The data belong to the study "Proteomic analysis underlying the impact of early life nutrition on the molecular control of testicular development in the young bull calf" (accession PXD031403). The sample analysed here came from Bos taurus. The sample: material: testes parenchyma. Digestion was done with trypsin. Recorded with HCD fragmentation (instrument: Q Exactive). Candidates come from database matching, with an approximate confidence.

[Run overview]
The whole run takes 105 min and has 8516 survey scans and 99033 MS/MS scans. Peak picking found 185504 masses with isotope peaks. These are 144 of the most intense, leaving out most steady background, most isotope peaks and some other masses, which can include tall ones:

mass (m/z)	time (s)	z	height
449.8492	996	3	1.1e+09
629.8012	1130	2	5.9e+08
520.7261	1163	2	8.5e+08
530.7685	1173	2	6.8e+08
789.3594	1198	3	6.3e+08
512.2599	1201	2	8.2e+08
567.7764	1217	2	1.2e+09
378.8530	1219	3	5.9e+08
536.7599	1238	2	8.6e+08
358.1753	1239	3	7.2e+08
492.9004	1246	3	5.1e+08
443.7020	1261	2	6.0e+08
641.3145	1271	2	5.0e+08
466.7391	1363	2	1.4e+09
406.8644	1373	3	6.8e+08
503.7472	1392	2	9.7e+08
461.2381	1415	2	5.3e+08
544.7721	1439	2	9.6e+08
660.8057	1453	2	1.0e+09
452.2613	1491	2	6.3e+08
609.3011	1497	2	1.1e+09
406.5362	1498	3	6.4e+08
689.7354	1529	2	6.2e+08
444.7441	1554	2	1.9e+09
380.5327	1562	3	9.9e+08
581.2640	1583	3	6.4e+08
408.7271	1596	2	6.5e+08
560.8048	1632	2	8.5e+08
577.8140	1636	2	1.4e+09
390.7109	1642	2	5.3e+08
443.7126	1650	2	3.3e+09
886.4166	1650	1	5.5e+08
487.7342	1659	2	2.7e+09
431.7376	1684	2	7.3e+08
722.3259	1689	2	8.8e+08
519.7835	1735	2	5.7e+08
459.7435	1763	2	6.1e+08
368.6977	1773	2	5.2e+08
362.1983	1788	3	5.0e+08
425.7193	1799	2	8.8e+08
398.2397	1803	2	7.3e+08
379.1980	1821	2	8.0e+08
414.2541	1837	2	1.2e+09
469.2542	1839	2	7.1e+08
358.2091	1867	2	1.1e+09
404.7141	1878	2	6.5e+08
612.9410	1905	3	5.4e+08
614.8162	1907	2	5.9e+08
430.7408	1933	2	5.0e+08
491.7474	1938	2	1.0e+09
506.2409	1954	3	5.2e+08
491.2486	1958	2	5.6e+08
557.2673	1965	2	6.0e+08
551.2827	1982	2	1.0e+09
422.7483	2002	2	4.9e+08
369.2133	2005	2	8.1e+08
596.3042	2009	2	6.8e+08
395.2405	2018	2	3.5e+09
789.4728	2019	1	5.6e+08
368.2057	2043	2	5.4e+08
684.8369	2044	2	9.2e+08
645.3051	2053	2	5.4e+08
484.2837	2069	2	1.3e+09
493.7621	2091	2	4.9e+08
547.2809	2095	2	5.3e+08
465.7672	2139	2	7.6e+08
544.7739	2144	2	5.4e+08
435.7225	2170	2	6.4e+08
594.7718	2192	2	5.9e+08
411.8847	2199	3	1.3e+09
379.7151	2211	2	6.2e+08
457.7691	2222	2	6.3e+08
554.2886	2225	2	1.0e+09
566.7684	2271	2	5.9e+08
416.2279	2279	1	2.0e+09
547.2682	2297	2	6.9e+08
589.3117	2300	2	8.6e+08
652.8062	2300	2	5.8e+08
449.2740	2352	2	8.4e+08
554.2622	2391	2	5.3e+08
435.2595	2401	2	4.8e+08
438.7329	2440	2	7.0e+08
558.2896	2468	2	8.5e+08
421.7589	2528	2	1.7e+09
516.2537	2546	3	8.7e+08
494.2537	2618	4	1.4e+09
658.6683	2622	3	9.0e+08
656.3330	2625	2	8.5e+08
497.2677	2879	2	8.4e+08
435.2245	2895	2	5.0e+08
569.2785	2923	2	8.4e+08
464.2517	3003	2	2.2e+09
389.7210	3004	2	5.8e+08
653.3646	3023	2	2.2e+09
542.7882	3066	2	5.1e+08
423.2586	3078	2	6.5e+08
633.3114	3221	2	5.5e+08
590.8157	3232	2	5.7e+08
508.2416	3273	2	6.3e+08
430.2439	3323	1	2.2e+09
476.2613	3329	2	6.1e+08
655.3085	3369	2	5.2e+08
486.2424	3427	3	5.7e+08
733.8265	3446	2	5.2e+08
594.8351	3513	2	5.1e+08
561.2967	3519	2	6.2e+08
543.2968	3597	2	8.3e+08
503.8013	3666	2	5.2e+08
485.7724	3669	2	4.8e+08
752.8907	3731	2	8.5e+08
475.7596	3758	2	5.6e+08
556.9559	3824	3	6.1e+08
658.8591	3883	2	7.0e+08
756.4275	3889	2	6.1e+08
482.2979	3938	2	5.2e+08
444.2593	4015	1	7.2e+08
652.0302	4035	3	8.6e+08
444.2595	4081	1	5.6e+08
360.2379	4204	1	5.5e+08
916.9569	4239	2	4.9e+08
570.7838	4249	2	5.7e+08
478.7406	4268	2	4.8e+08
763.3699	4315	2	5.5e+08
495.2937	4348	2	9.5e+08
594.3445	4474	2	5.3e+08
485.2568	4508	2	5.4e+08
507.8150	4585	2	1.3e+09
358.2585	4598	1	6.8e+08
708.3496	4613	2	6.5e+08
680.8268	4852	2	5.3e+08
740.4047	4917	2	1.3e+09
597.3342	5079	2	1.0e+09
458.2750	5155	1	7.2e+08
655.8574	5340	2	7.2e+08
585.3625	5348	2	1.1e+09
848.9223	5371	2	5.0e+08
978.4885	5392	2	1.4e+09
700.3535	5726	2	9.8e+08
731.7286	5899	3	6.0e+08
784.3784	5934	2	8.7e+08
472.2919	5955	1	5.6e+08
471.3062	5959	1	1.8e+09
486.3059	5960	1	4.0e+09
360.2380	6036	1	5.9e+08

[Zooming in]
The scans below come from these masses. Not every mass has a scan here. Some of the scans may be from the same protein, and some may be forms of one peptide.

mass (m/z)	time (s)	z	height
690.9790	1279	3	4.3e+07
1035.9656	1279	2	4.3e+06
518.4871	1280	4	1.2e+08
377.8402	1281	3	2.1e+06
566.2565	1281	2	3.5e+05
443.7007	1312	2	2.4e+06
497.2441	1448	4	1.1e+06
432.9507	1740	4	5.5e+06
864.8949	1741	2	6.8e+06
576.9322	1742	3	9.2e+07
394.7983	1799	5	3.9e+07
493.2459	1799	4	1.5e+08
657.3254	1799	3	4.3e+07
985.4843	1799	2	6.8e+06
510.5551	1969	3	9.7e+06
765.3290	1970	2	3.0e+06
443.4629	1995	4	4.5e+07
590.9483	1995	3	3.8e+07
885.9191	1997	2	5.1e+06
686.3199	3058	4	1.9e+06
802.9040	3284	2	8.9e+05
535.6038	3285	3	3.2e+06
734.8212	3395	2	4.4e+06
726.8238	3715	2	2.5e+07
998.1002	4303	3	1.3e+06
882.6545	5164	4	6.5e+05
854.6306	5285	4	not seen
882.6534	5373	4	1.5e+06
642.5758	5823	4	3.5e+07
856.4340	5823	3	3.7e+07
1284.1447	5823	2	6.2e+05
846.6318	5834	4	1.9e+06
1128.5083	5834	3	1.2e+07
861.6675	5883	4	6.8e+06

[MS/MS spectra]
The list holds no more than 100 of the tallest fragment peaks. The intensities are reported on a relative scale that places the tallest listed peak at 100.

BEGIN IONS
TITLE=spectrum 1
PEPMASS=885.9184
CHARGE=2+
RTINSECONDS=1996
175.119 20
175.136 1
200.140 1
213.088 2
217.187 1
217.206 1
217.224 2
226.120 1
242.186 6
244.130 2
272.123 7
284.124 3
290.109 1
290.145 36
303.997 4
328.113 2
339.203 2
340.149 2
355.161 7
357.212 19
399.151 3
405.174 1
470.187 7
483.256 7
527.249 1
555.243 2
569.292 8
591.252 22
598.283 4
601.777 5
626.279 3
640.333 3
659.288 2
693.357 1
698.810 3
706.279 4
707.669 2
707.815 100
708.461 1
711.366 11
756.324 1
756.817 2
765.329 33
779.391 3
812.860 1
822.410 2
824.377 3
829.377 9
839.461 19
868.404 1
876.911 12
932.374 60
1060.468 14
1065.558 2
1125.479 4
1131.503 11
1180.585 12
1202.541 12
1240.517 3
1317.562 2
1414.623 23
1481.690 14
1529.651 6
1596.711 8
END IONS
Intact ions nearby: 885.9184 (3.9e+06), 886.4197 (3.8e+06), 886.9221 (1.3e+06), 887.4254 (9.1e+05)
Sequence: IKDPDAAKPEDWDDR
Certainty: 0.99
Other possibilities: none close
Source protein: Calreticulin (CALR, P52193)
Peak labels: 175.119 y1 | 200.140 int. AK | 213.088 int. DP | 242.186 b2 | 244.130 int. KD | 284.124 int. PDA | 290.145 y2 | 328.113 int. DPD | 339.203 b3-H2O | 355.161 int. PDAA | 357.212 b3 | 399.151 int. DPDA | 405.174 y3 | 483.256 int. PDAAK | 569.292 b5 | 591.252 y4 | 601.777 y10++ | 640.333 b6 | 659.288 y11++ | 693.357 b7-H2O | 698.810 y12-H2O++ | 706.279 y5 | 707.815 y12++ | 711.366 b7 | 756.324 y13-H2O++ | 756.817 y13-NH3++ | 765.329 y13++ | 829.377 y14++ | 839.461 b8 | 876.911 prec-H2O++ | 932.374 y7 | 1060.468 y8 | 1065.558 b10 | 1131.503 y9 | 1180.585 b11 | 1202.541 y10 | 1317.562 y11 | 1414.623 y12 | 1481.690 b13 | 1529.651 y13 | 1596.711 b14

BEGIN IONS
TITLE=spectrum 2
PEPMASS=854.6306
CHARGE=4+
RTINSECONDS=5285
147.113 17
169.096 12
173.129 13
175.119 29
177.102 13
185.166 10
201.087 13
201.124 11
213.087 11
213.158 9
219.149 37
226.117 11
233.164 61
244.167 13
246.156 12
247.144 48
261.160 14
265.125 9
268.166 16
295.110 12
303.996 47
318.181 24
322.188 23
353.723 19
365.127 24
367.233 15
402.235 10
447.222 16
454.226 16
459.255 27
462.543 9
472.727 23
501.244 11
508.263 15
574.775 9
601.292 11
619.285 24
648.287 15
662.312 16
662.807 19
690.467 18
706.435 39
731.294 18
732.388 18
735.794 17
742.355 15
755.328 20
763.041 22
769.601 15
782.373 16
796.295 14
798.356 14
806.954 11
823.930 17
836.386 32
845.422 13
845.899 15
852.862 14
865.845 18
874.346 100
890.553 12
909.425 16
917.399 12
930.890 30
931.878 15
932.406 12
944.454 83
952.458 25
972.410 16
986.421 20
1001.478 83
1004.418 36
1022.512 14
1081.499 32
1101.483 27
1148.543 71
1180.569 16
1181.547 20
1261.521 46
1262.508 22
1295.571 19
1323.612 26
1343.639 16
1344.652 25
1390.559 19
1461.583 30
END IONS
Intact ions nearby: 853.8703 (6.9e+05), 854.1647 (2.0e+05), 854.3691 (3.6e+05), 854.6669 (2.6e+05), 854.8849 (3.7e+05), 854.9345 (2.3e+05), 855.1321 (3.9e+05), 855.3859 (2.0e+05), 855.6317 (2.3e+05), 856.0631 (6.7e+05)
Sequence: LFPAGLDQTDM[+15.9949]HGDSEYNIM[+15.9949]FGPDIC[+57.0215]GPGTK
Certainty: 0.90
Other possibilities: none close
Source protein: Calreticulin (CALR, P52193)
Peak labels: 147.113 y1 | 226.117 int. PAG | 233.164 a2 | 261.160 b2 | 402.235 y4 | 454.226 int. PAGLD | 459.255 y5 | 472.727 y9++ | 501.244 y10++ | 574.775 y11++ | 619.285 y6 | 648.287 y12++ | 662.807 b12-H2O++ | 944.454 y9 | 1001.478 y10 | 1004.418 b18++ | 1101.483 y30+++ | 1148.543 y11 | 1295.571 y12

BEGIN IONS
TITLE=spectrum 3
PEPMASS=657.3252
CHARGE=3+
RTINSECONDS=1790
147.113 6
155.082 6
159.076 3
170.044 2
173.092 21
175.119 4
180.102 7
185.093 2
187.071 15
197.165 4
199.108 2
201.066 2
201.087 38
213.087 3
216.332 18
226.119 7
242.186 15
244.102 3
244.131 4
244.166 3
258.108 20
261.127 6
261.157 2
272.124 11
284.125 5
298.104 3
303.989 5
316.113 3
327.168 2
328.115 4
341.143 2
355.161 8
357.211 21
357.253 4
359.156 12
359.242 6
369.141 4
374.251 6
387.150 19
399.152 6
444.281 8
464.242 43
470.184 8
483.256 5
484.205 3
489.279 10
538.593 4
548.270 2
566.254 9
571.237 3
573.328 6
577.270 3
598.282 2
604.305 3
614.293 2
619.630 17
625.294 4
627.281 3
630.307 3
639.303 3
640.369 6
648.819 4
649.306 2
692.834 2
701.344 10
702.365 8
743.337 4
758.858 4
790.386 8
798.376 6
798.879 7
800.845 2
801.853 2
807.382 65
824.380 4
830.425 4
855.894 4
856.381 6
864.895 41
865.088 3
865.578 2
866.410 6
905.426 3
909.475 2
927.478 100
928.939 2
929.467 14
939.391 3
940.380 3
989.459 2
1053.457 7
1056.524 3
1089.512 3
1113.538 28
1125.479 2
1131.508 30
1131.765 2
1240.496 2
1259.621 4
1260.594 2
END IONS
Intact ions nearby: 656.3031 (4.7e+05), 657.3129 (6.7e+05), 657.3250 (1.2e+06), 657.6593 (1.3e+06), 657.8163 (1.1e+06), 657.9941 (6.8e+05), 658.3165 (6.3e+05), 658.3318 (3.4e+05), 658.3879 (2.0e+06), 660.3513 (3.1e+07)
Compared with scan 1, the neutral mass is about 199.13 Da heavier. Recurring here: that scan's b2 and b3. Shifted by that mass: that scan's y1 to 374.251 (y3 here), y2 to 489.279 (y4 here), y3 to 604.305 (y5 here), y4 to 790.386 (y6 here), y7 to 1131.508 (y9 here).
Sequence: IKDPDAAKPEDWDDRAK
Certainty: 0.99
Other possibilities: none close
Source protein: Calreticulin (CALR, P52193)
Peak labels: 147.113 y1 | 242.186 b2 | 258.108 int. DAA | 284.125 int. PDA | 328.115 int. DPD | 355.161 int. PDAA | 357.211 b3 | 374.251 y3 | 399.152 int. DPDA | 483.256 int. PDAAK | 489.279 y4 | 538.593 y14+++ | 566.254 y9++ | 604.305 y5 | 619.630 y16+++ | 630.307 y10++ | 692.834 y12-NH3++ | 701.344 y12++ | 758.858 y13++ | 790.386 y6 | 798.376 y14-H2O++ | 798.879 y14-NH3++ | 807.382 y14++ | 855.894 y15-H2O++ | 856.381 y15-NH3++ | 864.895 y15++ | 928.939 y16++ | 1131.508 y9

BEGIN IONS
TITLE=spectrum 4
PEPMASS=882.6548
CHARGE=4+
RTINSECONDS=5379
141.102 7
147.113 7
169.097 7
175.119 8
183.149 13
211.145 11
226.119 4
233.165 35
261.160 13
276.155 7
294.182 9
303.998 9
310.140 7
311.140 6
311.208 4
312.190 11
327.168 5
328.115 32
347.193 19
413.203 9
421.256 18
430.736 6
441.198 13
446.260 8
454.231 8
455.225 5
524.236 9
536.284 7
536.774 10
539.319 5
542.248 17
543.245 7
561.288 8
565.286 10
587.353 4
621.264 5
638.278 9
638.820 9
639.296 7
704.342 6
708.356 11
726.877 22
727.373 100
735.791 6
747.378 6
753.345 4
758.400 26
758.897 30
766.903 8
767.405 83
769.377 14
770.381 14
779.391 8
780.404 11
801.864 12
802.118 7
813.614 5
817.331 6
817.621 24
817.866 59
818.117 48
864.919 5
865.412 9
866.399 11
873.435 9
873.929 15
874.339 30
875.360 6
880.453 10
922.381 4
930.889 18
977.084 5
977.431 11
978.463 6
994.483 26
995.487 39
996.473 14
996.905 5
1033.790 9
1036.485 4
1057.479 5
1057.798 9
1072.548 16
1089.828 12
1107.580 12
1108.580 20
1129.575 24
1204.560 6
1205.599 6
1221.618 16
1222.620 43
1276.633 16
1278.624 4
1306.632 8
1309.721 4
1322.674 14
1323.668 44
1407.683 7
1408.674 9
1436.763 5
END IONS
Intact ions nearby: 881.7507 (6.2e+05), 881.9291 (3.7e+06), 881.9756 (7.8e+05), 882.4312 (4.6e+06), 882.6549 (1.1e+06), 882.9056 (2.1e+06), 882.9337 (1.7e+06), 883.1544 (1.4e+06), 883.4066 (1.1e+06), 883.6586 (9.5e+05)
Compared with scan 2, the neutral mass is about 112.10 Da heavier. Shared peaks include scan 2's b2 and y1. Shifted by that mass, divided by the ion's charge: that scan's y12 to 1407.683 (y13 here), y12++ to 704.342 (y13++ here).
Sequence: LFPAGLDQTDM[+15.9949]HGDSEYNIMFGPDIC[+57.0215]GPGTKK
Certainty: 0.85
Other possibilities: anything else - 0.15
Source protein: Calreticulin (CALR, P52193)
Peak labels: 147.113 y1 | 233.165 a2 | 261.160 b2 | 294.182 y6++ | 430.736 y8++ | 536.774 y10++ | 565.286 y11++ | 587.353 y6 | 638.820 y12++ | 704.342 y13++ | 747.378 y7 | 817.621 y30++++ | 817.866 y30++++ isotope | 818.117 y30++++ 2nd isotope | 977.084 y26+++ | 1033.790 y28+++ | 1057.479 y29+++ | 1072.548 y10 | 1089.828 y30+++ | 1129.575 y11 | 1276.633 y12 | 1407.683 y13
Likely also present: DDPLTNLNTAFDVAEK/2 at m/z 881.93, with 276.155 y2 | 328.115 b3 | 347.193 y3 | 441.198 b4 | 446.260 y4 | 542.248 b5 | 561.288 y5 | 708.356 y6 | 769.377 b7 | 779.391 y7 | 994.483 y9 | 1221.618 y11

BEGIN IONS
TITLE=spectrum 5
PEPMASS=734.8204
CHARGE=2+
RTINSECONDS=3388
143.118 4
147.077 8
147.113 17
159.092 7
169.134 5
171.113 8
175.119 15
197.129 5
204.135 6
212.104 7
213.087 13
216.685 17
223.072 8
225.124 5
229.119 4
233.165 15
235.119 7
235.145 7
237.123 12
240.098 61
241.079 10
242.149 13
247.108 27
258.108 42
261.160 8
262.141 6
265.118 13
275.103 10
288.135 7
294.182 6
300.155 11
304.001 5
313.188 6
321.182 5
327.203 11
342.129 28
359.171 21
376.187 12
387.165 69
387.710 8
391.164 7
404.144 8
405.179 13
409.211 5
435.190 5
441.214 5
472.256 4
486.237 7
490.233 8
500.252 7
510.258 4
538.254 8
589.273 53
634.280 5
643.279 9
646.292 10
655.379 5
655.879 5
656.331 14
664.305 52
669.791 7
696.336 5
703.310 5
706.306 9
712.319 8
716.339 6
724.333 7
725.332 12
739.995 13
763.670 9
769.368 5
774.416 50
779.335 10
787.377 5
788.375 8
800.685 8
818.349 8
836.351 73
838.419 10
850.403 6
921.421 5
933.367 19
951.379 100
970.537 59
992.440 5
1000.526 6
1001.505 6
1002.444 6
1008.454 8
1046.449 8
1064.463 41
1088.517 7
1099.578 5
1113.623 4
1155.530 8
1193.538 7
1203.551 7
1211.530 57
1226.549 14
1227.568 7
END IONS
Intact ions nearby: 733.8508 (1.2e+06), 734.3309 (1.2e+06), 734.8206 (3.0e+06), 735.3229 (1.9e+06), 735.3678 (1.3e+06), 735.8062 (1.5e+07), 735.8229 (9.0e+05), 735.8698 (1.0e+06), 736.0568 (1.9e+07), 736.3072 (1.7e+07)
Sequence: EQFLDGDGW[+15.9949]TER
Certainty: 0.70
Other possibilities: anything else - 0.30
Source protein: Calreticulin (CALR, P52193), if the peptide is right
Peak labels: 159.092 Imm-W | 175.119 y1 | 229.119 int. LD | 233.165 int. FL-CO | 240.098 b2-H2O | 241.079 b2-NH3 | 258.108 b2 | 261.160 int. FL | 376.187 int. FLD | 387.165 b3-H2O | 405.179 b3 | 500.252 b4-H2O | 589.273 y4-H2O | 646.292 y5-H2O | 664.305 y5 | 779.335 y6 | 818.349 y7-H2O | 836.351 y7 | 933.367 y8-H2O | 951.379 y8 | 1046.449 y9-H2O | 1064.463 y9 | 1211.530 y10

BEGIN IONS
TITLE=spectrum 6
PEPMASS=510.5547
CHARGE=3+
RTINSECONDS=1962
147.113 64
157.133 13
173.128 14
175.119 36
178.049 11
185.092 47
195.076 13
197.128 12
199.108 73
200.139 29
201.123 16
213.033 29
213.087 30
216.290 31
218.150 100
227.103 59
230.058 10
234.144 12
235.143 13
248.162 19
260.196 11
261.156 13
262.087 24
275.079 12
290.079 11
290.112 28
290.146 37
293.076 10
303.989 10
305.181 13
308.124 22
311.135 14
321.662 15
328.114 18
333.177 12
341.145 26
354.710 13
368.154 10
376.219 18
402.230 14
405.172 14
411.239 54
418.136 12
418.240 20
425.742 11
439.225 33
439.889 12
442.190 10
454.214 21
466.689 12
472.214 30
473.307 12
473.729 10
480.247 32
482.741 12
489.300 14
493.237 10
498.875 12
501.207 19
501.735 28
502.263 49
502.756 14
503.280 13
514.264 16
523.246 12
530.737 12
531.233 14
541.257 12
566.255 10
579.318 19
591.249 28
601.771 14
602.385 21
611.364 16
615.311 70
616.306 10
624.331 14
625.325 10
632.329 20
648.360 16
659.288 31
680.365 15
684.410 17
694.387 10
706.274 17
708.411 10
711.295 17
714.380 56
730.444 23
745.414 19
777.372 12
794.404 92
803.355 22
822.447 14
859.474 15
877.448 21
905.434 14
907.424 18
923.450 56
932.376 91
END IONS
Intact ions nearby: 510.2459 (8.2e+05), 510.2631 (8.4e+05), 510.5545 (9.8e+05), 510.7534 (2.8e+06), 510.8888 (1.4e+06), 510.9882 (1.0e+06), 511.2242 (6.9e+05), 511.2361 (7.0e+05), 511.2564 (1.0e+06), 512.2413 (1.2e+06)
Relative to scan 1, this peptide measures about 241.18 Da lighter. Shared peaks include that scan's y1, y2, y3, y4, y5, y7, y10++ and y11++. Shifted by that mass: that scan's b5 to 328.114 (b3 here).
Sequence: DPDAAKPEDWDDR
Certainty: 0.99
Other possibilities: none close
Source protein: Calreticulin (CALR, P52193)
Peak labels: 175.119 y1 | 185.092 a2 | 195.076 b2-H2O | 213.087 b2 | 290.146 y2 | 328.114 b3 | 405.172 y3 | 466.689 y7++ | 472.214 y12+++ | 530.737 y8++ | 566.255 y9++ | 591.249 y4 | 601.771 y10++ | 659.288 y11++ | 706.274 y5 | 932.376 y7
Likely also present: C[+57.0215]EQLLASAK/2 at m/z 510.26, with 147.113 y1 | 218.150 y2 | 290.079 b2 | 305.181 y3 | 376.219 y4 | 418.136 b3 | 489.300 y5 | 602.385 y6 | 730.444 y7

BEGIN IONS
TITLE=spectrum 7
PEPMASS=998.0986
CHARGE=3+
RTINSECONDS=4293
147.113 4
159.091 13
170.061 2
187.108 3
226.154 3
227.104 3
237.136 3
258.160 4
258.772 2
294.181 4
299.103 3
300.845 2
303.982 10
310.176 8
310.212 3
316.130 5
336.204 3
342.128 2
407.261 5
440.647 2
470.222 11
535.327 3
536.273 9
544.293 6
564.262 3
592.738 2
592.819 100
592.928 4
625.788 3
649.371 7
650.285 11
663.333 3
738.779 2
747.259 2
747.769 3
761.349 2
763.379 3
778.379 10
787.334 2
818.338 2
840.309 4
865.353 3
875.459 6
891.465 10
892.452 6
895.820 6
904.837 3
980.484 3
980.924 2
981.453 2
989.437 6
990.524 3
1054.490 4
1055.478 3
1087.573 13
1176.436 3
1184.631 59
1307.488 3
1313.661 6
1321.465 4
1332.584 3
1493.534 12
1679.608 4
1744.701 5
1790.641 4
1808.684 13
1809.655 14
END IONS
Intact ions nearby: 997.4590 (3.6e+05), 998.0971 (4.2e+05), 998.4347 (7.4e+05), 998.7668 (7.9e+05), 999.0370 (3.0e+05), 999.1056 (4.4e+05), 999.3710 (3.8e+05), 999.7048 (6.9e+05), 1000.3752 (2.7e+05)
Sequence: KPEDW[+15.9949]DEEM[+15.9949]DGEWEPPVIQNPEYK
Certainty: 0.70
Other possibilities: anything else - 0.30
Source protein: Calreticulin (CALR, P52193), if the peptide is right
Peak labels: 147.113 y1 | 159.091 Imm-W | 226.154 b2 | 227.104 b4-NH3++ | 294.181 int. PPV | 310.176 y2 | 310.212 int. PVI | 316.130 int. EW | 342.128 int. PED | 470.222 b4 | 535.327 int. PPVIQ | 536.273 y4 | 544.293 y9++ | 592.819 y10++ | 649.371 int. PPVIQN | 747.259 b12++ | 761.349 y6-NH3 | 778.379 y6 | 787.334 b6 | 840.309 b13++ | 891.465 y7 | 895.820 b14-H2O++ | 904.837 b14++ | 990.524 y8 | 1087.573 y9 | 1184.631 y10 | 1307.488 b10 | 1313.661 y11 | 1493.534 b12 | 1679.608 b13 | 1790.641 b14-H2O | 1808.684 b14

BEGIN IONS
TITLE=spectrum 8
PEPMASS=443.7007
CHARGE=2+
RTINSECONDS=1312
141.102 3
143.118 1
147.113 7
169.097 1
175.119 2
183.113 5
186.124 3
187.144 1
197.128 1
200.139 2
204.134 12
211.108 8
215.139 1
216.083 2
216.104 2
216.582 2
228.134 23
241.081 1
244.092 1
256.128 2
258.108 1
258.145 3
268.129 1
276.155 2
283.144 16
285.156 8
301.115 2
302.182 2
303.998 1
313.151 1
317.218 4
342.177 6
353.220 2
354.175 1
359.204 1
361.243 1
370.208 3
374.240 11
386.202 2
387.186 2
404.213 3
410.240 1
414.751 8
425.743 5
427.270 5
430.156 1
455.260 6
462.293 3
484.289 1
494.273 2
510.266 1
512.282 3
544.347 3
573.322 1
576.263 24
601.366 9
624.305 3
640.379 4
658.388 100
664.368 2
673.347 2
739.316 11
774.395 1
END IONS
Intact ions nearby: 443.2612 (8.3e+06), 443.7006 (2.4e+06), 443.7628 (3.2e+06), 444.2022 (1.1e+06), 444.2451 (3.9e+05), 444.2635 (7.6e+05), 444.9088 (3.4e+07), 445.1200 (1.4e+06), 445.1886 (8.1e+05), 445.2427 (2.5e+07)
Sequence: FYGDQEK
Certainty: 0.99
Other possibilities: none close
Source protein: Calreticulin (CALR, P52193)
Peak labels: 147.113 y1 | 258.145 y2-H2O | 276.155 y2 | 283.144 a2 | 386.202 y3-H2O | 387.186 y3-NH3 | 404.213 y3 | 576.263 y5

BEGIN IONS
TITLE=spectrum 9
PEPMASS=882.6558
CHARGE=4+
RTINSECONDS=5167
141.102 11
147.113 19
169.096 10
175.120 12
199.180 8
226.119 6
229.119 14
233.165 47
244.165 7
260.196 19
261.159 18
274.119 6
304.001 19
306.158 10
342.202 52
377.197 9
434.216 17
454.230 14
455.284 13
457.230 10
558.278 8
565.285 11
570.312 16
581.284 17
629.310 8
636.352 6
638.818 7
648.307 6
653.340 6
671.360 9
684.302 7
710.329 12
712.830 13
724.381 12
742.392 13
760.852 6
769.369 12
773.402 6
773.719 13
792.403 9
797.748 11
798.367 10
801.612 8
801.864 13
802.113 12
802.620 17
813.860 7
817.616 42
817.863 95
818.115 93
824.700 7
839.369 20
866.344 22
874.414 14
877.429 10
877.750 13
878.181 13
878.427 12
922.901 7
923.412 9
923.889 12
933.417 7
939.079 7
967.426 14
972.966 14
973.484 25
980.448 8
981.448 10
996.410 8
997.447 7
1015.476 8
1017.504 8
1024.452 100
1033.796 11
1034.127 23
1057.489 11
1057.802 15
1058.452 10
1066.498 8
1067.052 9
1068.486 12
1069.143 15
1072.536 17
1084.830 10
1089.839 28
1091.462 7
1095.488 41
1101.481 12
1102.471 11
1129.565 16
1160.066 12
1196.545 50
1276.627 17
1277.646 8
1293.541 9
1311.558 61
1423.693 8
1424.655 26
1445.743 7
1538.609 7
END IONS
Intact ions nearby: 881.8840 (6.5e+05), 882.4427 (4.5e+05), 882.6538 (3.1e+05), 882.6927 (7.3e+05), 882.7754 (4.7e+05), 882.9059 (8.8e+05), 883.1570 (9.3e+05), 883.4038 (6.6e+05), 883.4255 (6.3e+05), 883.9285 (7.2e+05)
The same precursor as scan 4, but 4 min earlier. A modification may sit on another residue here, which would move the fragments between the two sites. Shared peaks include that scan's y10, y11, y11++, y12, y12++, y28+++, y30+++ and y30++++.
Sequence: LFPAGLDQTDMHGDSEYNIM[+15.9949]FGPDIC[+57.0215]GPGTKK
Certainty: 0.85
Other possibilities: anything else - 0.15
Source protein: Calreticulin (CALR, P52193)
Peak labels: 147.113 y1 | 233.165 a2 | 261.159 b2 | 377.197 y11+++ | 565.285 y11++ | 638.818 y12++ | 648.307 y17+++ | 817.616 y30++++ | 817.863 y30++++ isotope | 818.115 y30++++ 2nd isotope | 996.410 b18++ | 1015.476 y18++ | 1033.796 y28+++ | 1034.127 y28+++ isotope | 1072.536 y10 | 1089.839 y30+++ | 1101.481 y20++ | 1129.565 y11 | 1276.627 y12 | 1423.693 y13
Likely also present: LDILDTAGQEEFGAMR/2 at m/z 883.43, with 175.120 y1 | 229.119 b2 | 306.158 y2 | 342.202 b3 | 434.216 y4 | 455.284 b4 | 570.312 b5 | 581.284 y5 | 671.360 b6 | 710.329 y6 | 742.392 b7 | 839.369 y7 | 967.426 y8 | 1024.452 y9 | 1095.488 y10 | 1311.558 y12

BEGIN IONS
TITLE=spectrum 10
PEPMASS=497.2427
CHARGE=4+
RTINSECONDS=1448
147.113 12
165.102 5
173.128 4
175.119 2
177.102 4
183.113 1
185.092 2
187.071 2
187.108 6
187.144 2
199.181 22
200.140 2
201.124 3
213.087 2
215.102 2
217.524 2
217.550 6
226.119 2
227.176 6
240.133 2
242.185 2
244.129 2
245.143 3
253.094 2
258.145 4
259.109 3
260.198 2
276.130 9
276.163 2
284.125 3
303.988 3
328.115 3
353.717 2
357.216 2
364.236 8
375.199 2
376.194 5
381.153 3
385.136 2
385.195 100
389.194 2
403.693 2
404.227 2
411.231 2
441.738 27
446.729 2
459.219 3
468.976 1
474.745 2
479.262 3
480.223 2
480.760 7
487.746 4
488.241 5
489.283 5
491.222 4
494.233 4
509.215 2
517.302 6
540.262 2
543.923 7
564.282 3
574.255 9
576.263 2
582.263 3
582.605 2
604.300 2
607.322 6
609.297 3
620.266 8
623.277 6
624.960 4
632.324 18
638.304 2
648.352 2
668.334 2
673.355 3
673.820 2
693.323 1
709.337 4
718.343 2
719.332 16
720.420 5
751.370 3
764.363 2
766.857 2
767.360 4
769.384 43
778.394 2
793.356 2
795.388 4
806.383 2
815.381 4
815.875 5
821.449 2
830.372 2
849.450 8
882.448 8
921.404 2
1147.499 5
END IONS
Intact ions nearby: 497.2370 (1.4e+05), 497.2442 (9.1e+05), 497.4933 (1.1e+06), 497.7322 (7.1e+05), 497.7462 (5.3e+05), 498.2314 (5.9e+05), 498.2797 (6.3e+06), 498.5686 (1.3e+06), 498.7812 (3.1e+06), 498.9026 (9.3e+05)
Against scan 3, the neutral mass is about 15.99 Da heavier. Recurring here: scan 3's b2, b3, y1, y4 and y5. Shifted by that mass, divided by the ion's charge: that scan's y6 to 806.383, y9 to 1147.499, y9++ to 574.255, y10++ to 638.304, y12++ to 709.337.
Sequence: IKDPDAAKPEDW[+15.9949]DDRAK
Certainty: 0.90
Other possibilities: none close
Source protein: Calreticulin (CALR, P52193)
Peak labels: 147.113 y1 | 200.140 y2-H2O | 201.124 y2-NH3 | 242.185 b2 | 245.143 y4++ | 357.216 b3 | 403.693 y6++ | 411.231 b8-H2O++ | 468.976 y16++++ | 489.283 y4 | 543.923 y14+++ | 574.255 y9++ | 582.263 y15+++ | 604.300 y5 | 624.960 y16+++ | 638.304 y10++ | 673.820 y11++ | 709.337 y12++ | 766.857 y13++ | 767.360 y13++ isotope | 806.383 y6 | 815.381 y14++ | 815.875 y14++ isotope | 821.449 b8-H2O | 921.404 y7 | 1147.499 y9

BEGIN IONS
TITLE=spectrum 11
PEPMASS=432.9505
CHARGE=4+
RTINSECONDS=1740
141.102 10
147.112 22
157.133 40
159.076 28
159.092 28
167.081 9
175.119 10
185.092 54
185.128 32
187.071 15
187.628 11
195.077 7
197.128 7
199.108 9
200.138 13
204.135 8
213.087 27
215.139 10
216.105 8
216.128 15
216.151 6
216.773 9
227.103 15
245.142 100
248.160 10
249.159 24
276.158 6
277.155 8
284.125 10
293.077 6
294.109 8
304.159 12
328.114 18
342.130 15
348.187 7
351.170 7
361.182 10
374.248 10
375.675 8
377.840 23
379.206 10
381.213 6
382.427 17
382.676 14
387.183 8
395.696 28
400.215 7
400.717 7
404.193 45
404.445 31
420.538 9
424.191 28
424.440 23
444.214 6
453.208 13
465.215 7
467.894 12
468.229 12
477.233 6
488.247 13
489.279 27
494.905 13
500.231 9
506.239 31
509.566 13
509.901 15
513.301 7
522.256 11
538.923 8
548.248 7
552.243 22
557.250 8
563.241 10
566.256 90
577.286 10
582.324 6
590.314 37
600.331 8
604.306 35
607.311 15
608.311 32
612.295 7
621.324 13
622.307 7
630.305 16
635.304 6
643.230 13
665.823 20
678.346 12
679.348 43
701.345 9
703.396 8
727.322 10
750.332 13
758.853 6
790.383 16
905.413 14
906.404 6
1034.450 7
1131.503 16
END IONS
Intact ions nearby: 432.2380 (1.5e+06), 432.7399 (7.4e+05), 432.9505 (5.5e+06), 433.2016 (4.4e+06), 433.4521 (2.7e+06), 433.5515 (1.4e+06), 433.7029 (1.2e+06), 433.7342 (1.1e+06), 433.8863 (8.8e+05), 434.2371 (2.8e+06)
Relative to scan 6, the neutral mass is about 199.13 Da heavier. The peaks in common include that scan's b2 and b3. Moved by the same mass: scan 6's y1 to 374.248 (y3 here), y2 to 489.279 (y4 here), y3 to 604.306 (y5 here), y4 to 790.383 (y6 here), y5 to 905.413 (y7 here).
Sequence: DPDAAKPEDWDDRAK
Certainty: 0.99
Other possibilities: none close
Source protein: Calreticulin (CALR, P52193)
Peak labels: 147.112 y1 | 159.076 int. DA-CO | 159.092 Imm-W | 185.092 a2 | 187.071 int. DA | 187.628 y3++ | 195.077 b2-H2O | 199.108 int. PE-CO | 200.138 y2-H2O | 213.087 b2 | 227.103 int. PE | 245.142 y4++ | 284.125 int. PDA | 328.114 b3 | 342.130 int. PED | 374.248 y3 | 377.840 y9+++ | 387.183 y6-NH3++ | 395.696 y6++ | 404.193 y14++++ | 404.445 y14++++ isotope | 420.538 y10+++ | 444.214 y11+++ | 453.208 y7++ | 467.894 y12+++ | 468.229 y12+++ isotope | 489.279 y4 | 506.239 y13+++ | 557.250 y9-H2O++ | 563.241 b10++ | 566.256 y9++ | 604.306 y5 | 630.305 y10++ | 665.823 y11++ | 701.345 y12++ | 750.332 y13-NH3++ | 758.853 y13++ | 790.383 y6 | 905.413 y7 | 1034.450 y8 | 1131.503 y9

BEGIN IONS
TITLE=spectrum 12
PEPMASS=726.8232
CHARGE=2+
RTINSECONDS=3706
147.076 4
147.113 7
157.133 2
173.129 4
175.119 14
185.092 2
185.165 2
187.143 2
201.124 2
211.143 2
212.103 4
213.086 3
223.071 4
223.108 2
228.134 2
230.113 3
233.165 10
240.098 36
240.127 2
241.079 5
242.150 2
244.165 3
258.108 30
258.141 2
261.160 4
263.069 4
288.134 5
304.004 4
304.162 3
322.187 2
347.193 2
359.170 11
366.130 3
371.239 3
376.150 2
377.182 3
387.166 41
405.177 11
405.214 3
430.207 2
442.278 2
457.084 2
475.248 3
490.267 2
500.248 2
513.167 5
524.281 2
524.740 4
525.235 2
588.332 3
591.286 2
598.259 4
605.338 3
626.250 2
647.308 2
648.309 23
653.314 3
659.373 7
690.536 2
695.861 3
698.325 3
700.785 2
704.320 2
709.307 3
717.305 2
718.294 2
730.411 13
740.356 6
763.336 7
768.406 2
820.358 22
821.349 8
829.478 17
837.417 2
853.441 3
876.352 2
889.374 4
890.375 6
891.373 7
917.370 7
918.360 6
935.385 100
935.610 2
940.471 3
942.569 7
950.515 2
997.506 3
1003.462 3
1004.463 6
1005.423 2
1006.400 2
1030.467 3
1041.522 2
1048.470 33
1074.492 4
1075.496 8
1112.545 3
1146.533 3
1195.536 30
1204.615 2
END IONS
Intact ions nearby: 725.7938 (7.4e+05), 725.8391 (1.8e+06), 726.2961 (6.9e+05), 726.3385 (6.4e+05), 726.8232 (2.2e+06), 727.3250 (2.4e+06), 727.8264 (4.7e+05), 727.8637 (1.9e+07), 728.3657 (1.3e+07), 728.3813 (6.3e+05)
Sequence: EQFLDGDGWTER
Certainty: 0.99
Other possibilities: none close
Source protein: Calreticulin (CALR, P52193)
Peak labels: 175.119 y1 | 230.113 a2 | 233.165 int. FL-CO | 240.098 b2-H2O | 241.079 b2-NH3 | 258.108 b2 | 261.160 int. FL | 288.134 int. WT | 304.162 y2 | 377.182 a3 | 387.166 b3-H2O | 405.177 b3 | 500.248 b4-H2O | 524.740 y9++ | 591.286 y4 | 648.309 y5 | 763.336 y6 | 820.358 y7 | 917.370 y8-H2O | 918.360 y8-NH3 | 935.385 y8 | 1030.467 y9-H2O | 1048.470 y9 | 1195.536 y10

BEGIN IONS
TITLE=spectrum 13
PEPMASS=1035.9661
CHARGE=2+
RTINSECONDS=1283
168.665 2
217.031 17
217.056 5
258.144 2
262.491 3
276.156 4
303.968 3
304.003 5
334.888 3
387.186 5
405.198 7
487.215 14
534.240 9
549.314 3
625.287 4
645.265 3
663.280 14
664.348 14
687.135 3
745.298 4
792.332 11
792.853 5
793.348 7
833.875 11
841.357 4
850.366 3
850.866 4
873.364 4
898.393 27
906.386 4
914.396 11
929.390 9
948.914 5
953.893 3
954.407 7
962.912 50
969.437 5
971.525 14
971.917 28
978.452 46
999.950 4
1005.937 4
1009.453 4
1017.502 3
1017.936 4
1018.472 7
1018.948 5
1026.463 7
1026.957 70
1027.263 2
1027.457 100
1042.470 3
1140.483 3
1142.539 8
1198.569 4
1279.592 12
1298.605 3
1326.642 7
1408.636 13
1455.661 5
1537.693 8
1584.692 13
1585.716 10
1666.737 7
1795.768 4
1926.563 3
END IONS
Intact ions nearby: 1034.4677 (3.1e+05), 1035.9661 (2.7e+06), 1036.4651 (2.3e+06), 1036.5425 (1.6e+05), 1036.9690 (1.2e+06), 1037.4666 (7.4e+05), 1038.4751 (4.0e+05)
Sequence: DKQDEEQRLHEEEEEK
Certainty: 0.99
Other possibilities: none close
Source protein: Calreticulin (CALR, P52193)
Peak labels: 258.144 y2-H2O | 276.156 y2 | 387.186 y3-H2O | 405.198 y3 | 487.215 b4 | 534.240 y4 | 645.265 y5-H2O | 663.280 y5 | 745.298 b6 | 792.332 y6 | 792.853 y12++ | 793.348 y12++ isotope | 833.875 b13++ | 841.357 y13-H2O++ | 850.366 y13++ | 850.866 y13++ isotope | 873.364 b7 | 898.393 b14++ | 914.396 y14++ | 929.390 y7 | 953.893 b15-H2O++ | 954.407 b15-NH3++ | 962.912 b15++ | 969.437 y15-H2O++ | 978.452 y15++ | 1026.957 prec-H2O++ | 1027.457 prec-NH3++ | 1042.470 y8 | 1142.539 b9 | 1198.569 y9 | 1279.592 b10 | 1326.642 y10 | 1408.636 b11 | 1455.661 y11 | 1537.693 b12 | 1584.692 y12 | 1666.737 b13 | 1795.768 b14

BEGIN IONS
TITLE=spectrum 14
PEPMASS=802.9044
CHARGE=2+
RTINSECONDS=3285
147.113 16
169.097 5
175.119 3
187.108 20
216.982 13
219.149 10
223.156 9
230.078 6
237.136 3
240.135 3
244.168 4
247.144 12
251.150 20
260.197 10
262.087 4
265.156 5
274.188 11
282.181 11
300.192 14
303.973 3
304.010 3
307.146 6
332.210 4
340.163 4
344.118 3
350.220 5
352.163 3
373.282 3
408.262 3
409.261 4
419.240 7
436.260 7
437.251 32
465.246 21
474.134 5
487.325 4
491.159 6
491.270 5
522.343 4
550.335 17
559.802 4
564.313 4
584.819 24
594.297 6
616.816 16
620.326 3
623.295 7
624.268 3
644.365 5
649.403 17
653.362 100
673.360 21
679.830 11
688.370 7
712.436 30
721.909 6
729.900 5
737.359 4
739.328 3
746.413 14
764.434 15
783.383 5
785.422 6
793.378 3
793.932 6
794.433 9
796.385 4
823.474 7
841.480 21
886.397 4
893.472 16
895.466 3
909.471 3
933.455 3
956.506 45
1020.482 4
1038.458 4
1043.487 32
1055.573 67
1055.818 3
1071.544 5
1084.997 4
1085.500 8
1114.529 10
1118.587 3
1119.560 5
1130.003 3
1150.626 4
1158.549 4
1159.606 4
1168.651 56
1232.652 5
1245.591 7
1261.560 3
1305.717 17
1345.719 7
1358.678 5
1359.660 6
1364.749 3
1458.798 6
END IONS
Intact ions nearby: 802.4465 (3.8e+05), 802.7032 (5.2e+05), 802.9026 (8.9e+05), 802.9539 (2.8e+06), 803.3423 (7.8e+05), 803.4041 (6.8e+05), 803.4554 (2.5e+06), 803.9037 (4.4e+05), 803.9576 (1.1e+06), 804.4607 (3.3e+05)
Sequence: FVLSSGKFYGDQEK
Certainty: 0.90
Other possibilities: none close
Source protein: Calreticulin (CALR, P52193)
Peak labels: 147.113 y1 | 219.149 a2 | 247.144 b2 | 623.295 y11++ | 679.830 y12++ | 739.328 y6 | 886.397 y7 | 1158.549 y10 | 1245.591 y11 | 1358.678 y12
Likely also present: DNNM[+15.9949]APYYEALC[+57.0215]K/2 at m/z 802.84, with 230.078 b2 | 307.146 y2 | 491.159 b4 | 491.270 y4 | 1043.487 y8 | 1114.529 y9 | 1261.560 y10

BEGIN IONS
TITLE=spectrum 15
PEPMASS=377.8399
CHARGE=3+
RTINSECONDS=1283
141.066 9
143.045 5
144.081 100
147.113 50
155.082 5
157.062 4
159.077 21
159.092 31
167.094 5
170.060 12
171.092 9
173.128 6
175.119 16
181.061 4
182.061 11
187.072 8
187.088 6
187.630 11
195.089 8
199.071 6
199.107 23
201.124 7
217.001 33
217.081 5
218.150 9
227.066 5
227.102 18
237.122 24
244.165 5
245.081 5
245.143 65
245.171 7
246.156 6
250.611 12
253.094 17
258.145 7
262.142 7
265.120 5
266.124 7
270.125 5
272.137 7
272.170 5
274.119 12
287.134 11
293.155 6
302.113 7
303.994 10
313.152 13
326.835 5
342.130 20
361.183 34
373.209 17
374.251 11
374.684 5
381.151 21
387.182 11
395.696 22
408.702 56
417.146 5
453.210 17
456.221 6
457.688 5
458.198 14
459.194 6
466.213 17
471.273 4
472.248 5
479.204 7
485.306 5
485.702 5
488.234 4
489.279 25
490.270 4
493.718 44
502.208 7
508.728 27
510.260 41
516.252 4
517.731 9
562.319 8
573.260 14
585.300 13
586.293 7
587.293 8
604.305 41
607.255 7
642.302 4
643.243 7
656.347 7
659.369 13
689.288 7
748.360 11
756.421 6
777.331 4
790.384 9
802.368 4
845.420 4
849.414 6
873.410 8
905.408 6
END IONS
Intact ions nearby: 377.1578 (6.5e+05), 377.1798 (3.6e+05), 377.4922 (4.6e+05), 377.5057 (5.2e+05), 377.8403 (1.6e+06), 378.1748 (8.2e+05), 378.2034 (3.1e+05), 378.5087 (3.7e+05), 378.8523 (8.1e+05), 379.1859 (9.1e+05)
Compared with scan 11, the neutral mass is about 597.28 Da lighter. The peaks in common include scan 11's y3++, y4, y4++, y5, y6, y6++, y7 and y7++.
Sequence: PEDWDDRAK
Certainty: 0.99
Other possibilities: none close
Source protein: Calreticulin (CALR, P52193)
Peak labels: 147.113 y1 | 159.092 Imm-W | 187.630 y3++ | 199.107 a2 | 201.124 y2-NH3 | 218.150 y2 | 227.102 b2 | 245.143 y4++ | 342.130 b3 | 374.251 y3 | 387.182 y6-NH3++ | 395.696 y6++ | 453.210 y7++ | 457.688 b7++ | 458.198 int. DDRA | 472.248 y4-NH3 | 489.279 y4 | 508.728 y8-H2O++ | 517.731 y8++ | 586.293 y5-H2O | 604.305 y5 | 643.243 b5 | 790.384 y6 | 905.408 y7

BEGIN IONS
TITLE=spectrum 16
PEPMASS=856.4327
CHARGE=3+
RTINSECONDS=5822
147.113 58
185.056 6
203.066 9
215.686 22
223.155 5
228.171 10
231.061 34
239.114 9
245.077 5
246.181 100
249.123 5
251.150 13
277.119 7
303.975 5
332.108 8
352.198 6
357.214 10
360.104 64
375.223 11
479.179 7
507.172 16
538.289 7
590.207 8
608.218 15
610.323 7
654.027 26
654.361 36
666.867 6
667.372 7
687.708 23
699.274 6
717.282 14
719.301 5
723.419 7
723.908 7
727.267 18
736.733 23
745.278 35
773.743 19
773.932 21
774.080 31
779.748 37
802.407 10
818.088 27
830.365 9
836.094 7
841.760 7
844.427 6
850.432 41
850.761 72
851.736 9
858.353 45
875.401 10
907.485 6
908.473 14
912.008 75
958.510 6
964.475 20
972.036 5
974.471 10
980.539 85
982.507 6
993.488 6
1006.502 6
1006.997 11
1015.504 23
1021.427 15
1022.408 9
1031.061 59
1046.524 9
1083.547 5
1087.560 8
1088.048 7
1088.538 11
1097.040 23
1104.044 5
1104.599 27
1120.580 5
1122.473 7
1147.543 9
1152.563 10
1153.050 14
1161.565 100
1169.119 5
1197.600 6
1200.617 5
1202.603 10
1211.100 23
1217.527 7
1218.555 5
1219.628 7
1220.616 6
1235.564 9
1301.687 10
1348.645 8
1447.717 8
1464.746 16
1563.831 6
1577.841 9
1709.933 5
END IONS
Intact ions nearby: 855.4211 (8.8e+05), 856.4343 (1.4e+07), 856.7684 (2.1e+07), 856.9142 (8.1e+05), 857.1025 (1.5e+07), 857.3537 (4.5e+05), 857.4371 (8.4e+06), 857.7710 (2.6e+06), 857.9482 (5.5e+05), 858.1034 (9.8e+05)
Sequence: DDEFTHLYTLIVRPNNTYEVK
Certainty: 0.99
Other possibilities: none close
Source protein: Calreticulin (CALR, P52193)
Peak labels: 147.113 y1 | 203.066 a2 | 223.155 int. HL-CO | 228.171 y2-H2O | 231.061 b2 | 239.114 int. TH | 245.077 int. DE | 246.181 y2 | 249.123 int. FT | 251.150 int. HL | 277.119 int. EF | 332.108 a3 | 352.198 int. THL | 357.214 y3-H2O | 360.104 b3 | 375.223 y3 | 479.179 a4 | 507.172 b4 | 538.289 y4 | 590.207 b5-H2O | 608.218 b5 | 610.323 y10++ | 666.867 y11++ | 667.372 y11++ isotope | 717.282 a6 | 719.301 int. PNNTYE | 723.419 y12++ | 727.267 b6-H2O | 736.733 y18+++ | 745.278 b6 | 773.932 y13++ | 779.748 y19+++ | 802.407 b13++ | 818.088 y20+++ | 830.365 a7 | 850.432 prec-H2O+++ | 850.761 prec-NH3+++ | 858.353 b7 | 912.008 y15++ | 964.475 y8 | 972.036 y16-NH3++ | 980.539 y16++ | 1006.502 b17-H2O++ | 1006.997 b17-NH3++ | 1015.504 b17++ | 1021.427 b8 | 1031.061 y17++ | 1088.048 b18-H2O++ | 1088.538 b18-NH3++ | 1097.040 b18++ | 1104.599 y18++ | 1120.580 y9 | 1122.473 b9 | 1152.563 b19-H2O++ | 1153.050 b19-NH3++ | 1161.565 b19++ | 1169.119 y19++ | 1202.603 y10-NH3 | 1211.100 b20++ | 1219.628 y10 | 1235.564 b10 | 1348.645 b11 | 1447.717 b12 | 1709.933 y14

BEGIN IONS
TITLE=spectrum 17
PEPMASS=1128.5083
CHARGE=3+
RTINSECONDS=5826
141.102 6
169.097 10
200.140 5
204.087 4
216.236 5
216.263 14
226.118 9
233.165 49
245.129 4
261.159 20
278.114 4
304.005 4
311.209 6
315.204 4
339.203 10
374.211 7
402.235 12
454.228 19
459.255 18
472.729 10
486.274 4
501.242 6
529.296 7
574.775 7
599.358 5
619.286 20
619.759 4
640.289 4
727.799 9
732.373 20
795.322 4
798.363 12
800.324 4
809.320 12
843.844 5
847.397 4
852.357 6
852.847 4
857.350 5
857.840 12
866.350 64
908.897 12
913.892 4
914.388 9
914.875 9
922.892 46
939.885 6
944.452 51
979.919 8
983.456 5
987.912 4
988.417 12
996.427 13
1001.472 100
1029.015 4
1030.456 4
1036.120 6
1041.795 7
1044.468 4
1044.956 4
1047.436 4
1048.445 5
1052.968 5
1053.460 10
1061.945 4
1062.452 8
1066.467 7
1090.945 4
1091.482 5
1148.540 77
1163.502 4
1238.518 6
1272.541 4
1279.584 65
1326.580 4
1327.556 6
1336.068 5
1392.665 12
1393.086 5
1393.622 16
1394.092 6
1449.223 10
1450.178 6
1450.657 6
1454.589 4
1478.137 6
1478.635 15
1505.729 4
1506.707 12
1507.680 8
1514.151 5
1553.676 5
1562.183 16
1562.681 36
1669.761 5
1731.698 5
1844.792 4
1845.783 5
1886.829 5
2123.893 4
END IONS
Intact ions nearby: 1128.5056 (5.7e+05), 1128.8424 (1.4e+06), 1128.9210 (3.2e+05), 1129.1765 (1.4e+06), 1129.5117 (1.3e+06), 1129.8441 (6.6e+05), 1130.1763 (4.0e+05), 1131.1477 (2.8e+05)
Relative to scan 2, this peptide measures about 31.99 Da lighter. Shared peaks include scan 2's y5, y6, y9, y9++, y10, y10++, y11 and y11++.
Sequence: LFPAGLDQTDMHGDSEYNIMFGPDIC[+57.0215]GPGTK
Certainty: 0.99
Other possibilities: none close
Source protein: Calreticulin (CALR, P52193)
Peak labels: 141.102 int. PA-CO | 169.097 int. PA | 226.118 int. PAG | 233.165 a2 | 245.129 int. FP | 261.159 b2 | 278.114 int. YN | 339.203 int. PAGL | 402.235 y4 | 454.228 int. PAGLD | 459.255 y5 | 472.729 y9++ | 486.274 b5 | 501.242 y10++ | 574.775 y11++ | 599.358 b6 | 619.286 y6 | 640.289 y12++ | 732.373 y7 | 847.397 y8 | 944.452 y9 | 983.456 y10-H2O | 987.912 b18-NH3++ | 996.427 b18++ | 1001.472 y10 | 1041.795 y29+++ | 1044.468 b19-NH3++ | 1052.968 b19++ | 1053.460 b19++ isotope | 1148.540 y11 | 1163.502 y21++ | 1279.584 y12 | 1326.580 b24++ | 1392.665 y13 | 1393.086 y25++ | 1478.137 y27++ | 1478.635 y27++ isotope | 1506.707 y14 | 1553.676 y29-NH3++ | 1562.183 y29++ | 1562.681 y29++ isotope | 1669.761 y15

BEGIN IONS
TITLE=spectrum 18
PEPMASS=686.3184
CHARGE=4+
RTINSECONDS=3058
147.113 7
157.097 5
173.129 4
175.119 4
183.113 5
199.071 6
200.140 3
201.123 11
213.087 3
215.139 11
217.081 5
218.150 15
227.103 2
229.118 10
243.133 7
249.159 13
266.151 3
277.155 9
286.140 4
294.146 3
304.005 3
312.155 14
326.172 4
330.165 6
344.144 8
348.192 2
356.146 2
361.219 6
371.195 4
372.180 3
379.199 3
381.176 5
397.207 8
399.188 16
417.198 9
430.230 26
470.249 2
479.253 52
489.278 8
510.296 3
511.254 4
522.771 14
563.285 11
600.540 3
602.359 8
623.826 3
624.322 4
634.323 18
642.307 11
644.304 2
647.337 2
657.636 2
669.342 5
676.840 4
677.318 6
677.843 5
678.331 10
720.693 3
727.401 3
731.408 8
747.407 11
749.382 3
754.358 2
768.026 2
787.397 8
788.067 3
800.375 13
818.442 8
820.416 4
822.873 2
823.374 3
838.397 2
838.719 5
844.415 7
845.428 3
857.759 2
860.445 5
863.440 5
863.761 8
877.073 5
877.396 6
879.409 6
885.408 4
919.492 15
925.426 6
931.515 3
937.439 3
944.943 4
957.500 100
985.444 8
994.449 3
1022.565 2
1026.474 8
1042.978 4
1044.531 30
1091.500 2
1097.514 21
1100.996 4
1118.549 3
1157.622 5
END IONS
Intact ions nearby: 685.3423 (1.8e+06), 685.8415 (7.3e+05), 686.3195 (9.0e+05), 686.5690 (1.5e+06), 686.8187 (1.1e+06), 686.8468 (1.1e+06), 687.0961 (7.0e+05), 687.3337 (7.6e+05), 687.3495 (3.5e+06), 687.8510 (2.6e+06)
Sequence: IDDPTD[-18.0106]SKPEDWDKPEHIPDPDAK
Certainty: 0.25
Other possibilities: IDDPTDS[-18.0106]KPEDWDKPEHIPDPDAK - 0.25; IDDPT[-18.0106]DSKPEDWDKPEHIPDPDAK - 0.15; IDDPTDSKPEDWD[-18.0106]KPEHIPDPDAK - 0.10; anything else - 0.25
Source protein: Calreticulin (CALR, P52193), if the peptide is right
Peak labels (best match): 147.113 y1 | 200.140 y2-H2O | 201.123 a2 | 218.150 y2 | 229.118 b2 | 344.144 b3 | 430.230 y4 | 511.254 y9++ | 623.826 y11++ | 642.307 y6 | 768.026 y20+++ | 800.375 y21+++ | 823.374 y14-NH3++ | 838.719 y22+++ | 877.073 y23+++ | 944.943 y16++ | 985.444 b17-H2O++ | 994.449 b17++ | 1118.549 y10

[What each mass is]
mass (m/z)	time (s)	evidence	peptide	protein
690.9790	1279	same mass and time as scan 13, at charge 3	DKQDEEQRLHEEEEEK	CALR
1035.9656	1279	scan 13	DKQDEEQRLHEEEEEK	CALR
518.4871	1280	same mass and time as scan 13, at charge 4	DKQDEEQRLHEEEEEK	CALR
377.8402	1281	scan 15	PEDWDDRAK	CALR
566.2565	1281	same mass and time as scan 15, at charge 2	PEDWDDRAK	CALR
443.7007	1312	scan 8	FYGDQEK	CALR
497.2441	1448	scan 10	IKDPDAAKPEDW[+15.9949]DDRAK	CALR
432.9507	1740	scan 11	DPDAAKPEDWDDRAK	CALR
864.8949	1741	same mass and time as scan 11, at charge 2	DPDAAKPEDWDDRAK	CALR
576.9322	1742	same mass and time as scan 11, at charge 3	DPDAAKPEDWDDRAK	CALR
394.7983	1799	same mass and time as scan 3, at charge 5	IKDPDAAKPEDWDDRAK	CALR
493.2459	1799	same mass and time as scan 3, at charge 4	IKDPDAAKPEDWDDRAK	CALR
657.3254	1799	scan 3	IKDPDAAKPEDWDDRAK	CALR
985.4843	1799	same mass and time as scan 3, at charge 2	IKDPDAAKPEDWDDRAK	CALR
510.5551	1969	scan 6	DPDAAKPEDWDDR	CALR
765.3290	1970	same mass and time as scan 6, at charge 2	DPDAAKPEDWDDR	CALR
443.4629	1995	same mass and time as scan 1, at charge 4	IKDPDAAKPEDWDDR	CALR
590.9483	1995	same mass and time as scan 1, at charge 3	IKDPDAAKPEDWDDR	CALR
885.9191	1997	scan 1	IKDPDAAKPEDWDDR	CALR
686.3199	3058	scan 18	IDDPTD[-18.0106]SKPEDWDKPEHIPDPDAK (only a guess)	CALR, if the peptide is right
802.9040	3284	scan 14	FVLSSGKFYGDQEK	CALR
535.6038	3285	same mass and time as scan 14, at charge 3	FVLSSGKFYGDQEK	CALR
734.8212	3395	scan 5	EQFLDGDGW[+15.9949]TER (uncertain)	CALR, if the peptide is right
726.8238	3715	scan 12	EQFLDGDGWTER	CALR
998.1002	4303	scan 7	KPEDW[+15.9949]DEEM[+15.9949]DGEWEPPVIQNPEYK (uncertain)	CALR, if the peptide is right
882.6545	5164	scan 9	LFPAGLDQTDMHGDSEYNIM[+15.9949]FGPDIC[+57.0215]GPGTKK	CALR
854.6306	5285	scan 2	LFPAGLDQTDM[+15.9949]HGDSEYNIM[+15.9949]FGPDIC[+57.0215]GPGTK	CALR
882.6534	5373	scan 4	LFPAGLDQTDM[+15.9949]HGDSEYNIMFGPDIC[+57.0215]GPGTKK	CALR
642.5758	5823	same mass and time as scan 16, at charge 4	DDEFTHLYTLIVRPNNTYEVK	CALR
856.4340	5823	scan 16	DDEFTHLYTLIVRPNNTYEVK	CALR
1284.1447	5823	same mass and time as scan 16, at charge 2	DDEFTHLYTLIVRPNNTYEVK	CALR
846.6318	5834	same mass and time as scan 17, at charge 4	LFPAGLDQTDMHGDSEYNIMFGPDIC[+57.0215]GPGTK	CALR
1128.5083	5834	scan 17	LFPAGLDQTDMHGDSEYNIMFGPDIC[+57.0215]GPGTK	CALR
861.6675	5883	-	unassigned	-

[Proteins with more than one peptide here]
- Scans 1, 2, 3, 4, 6, 8, 9, 10, 11, 12, 13, 14, 15, 16 and 17: 12 peptides of Calreticulin (CALR, P52193). These scans cover residues 25-36, 49-62, 112-143, 165-185, 208-224 and 359-374 of its 417 residues. Scans 5, 7 and 18 may belong here too.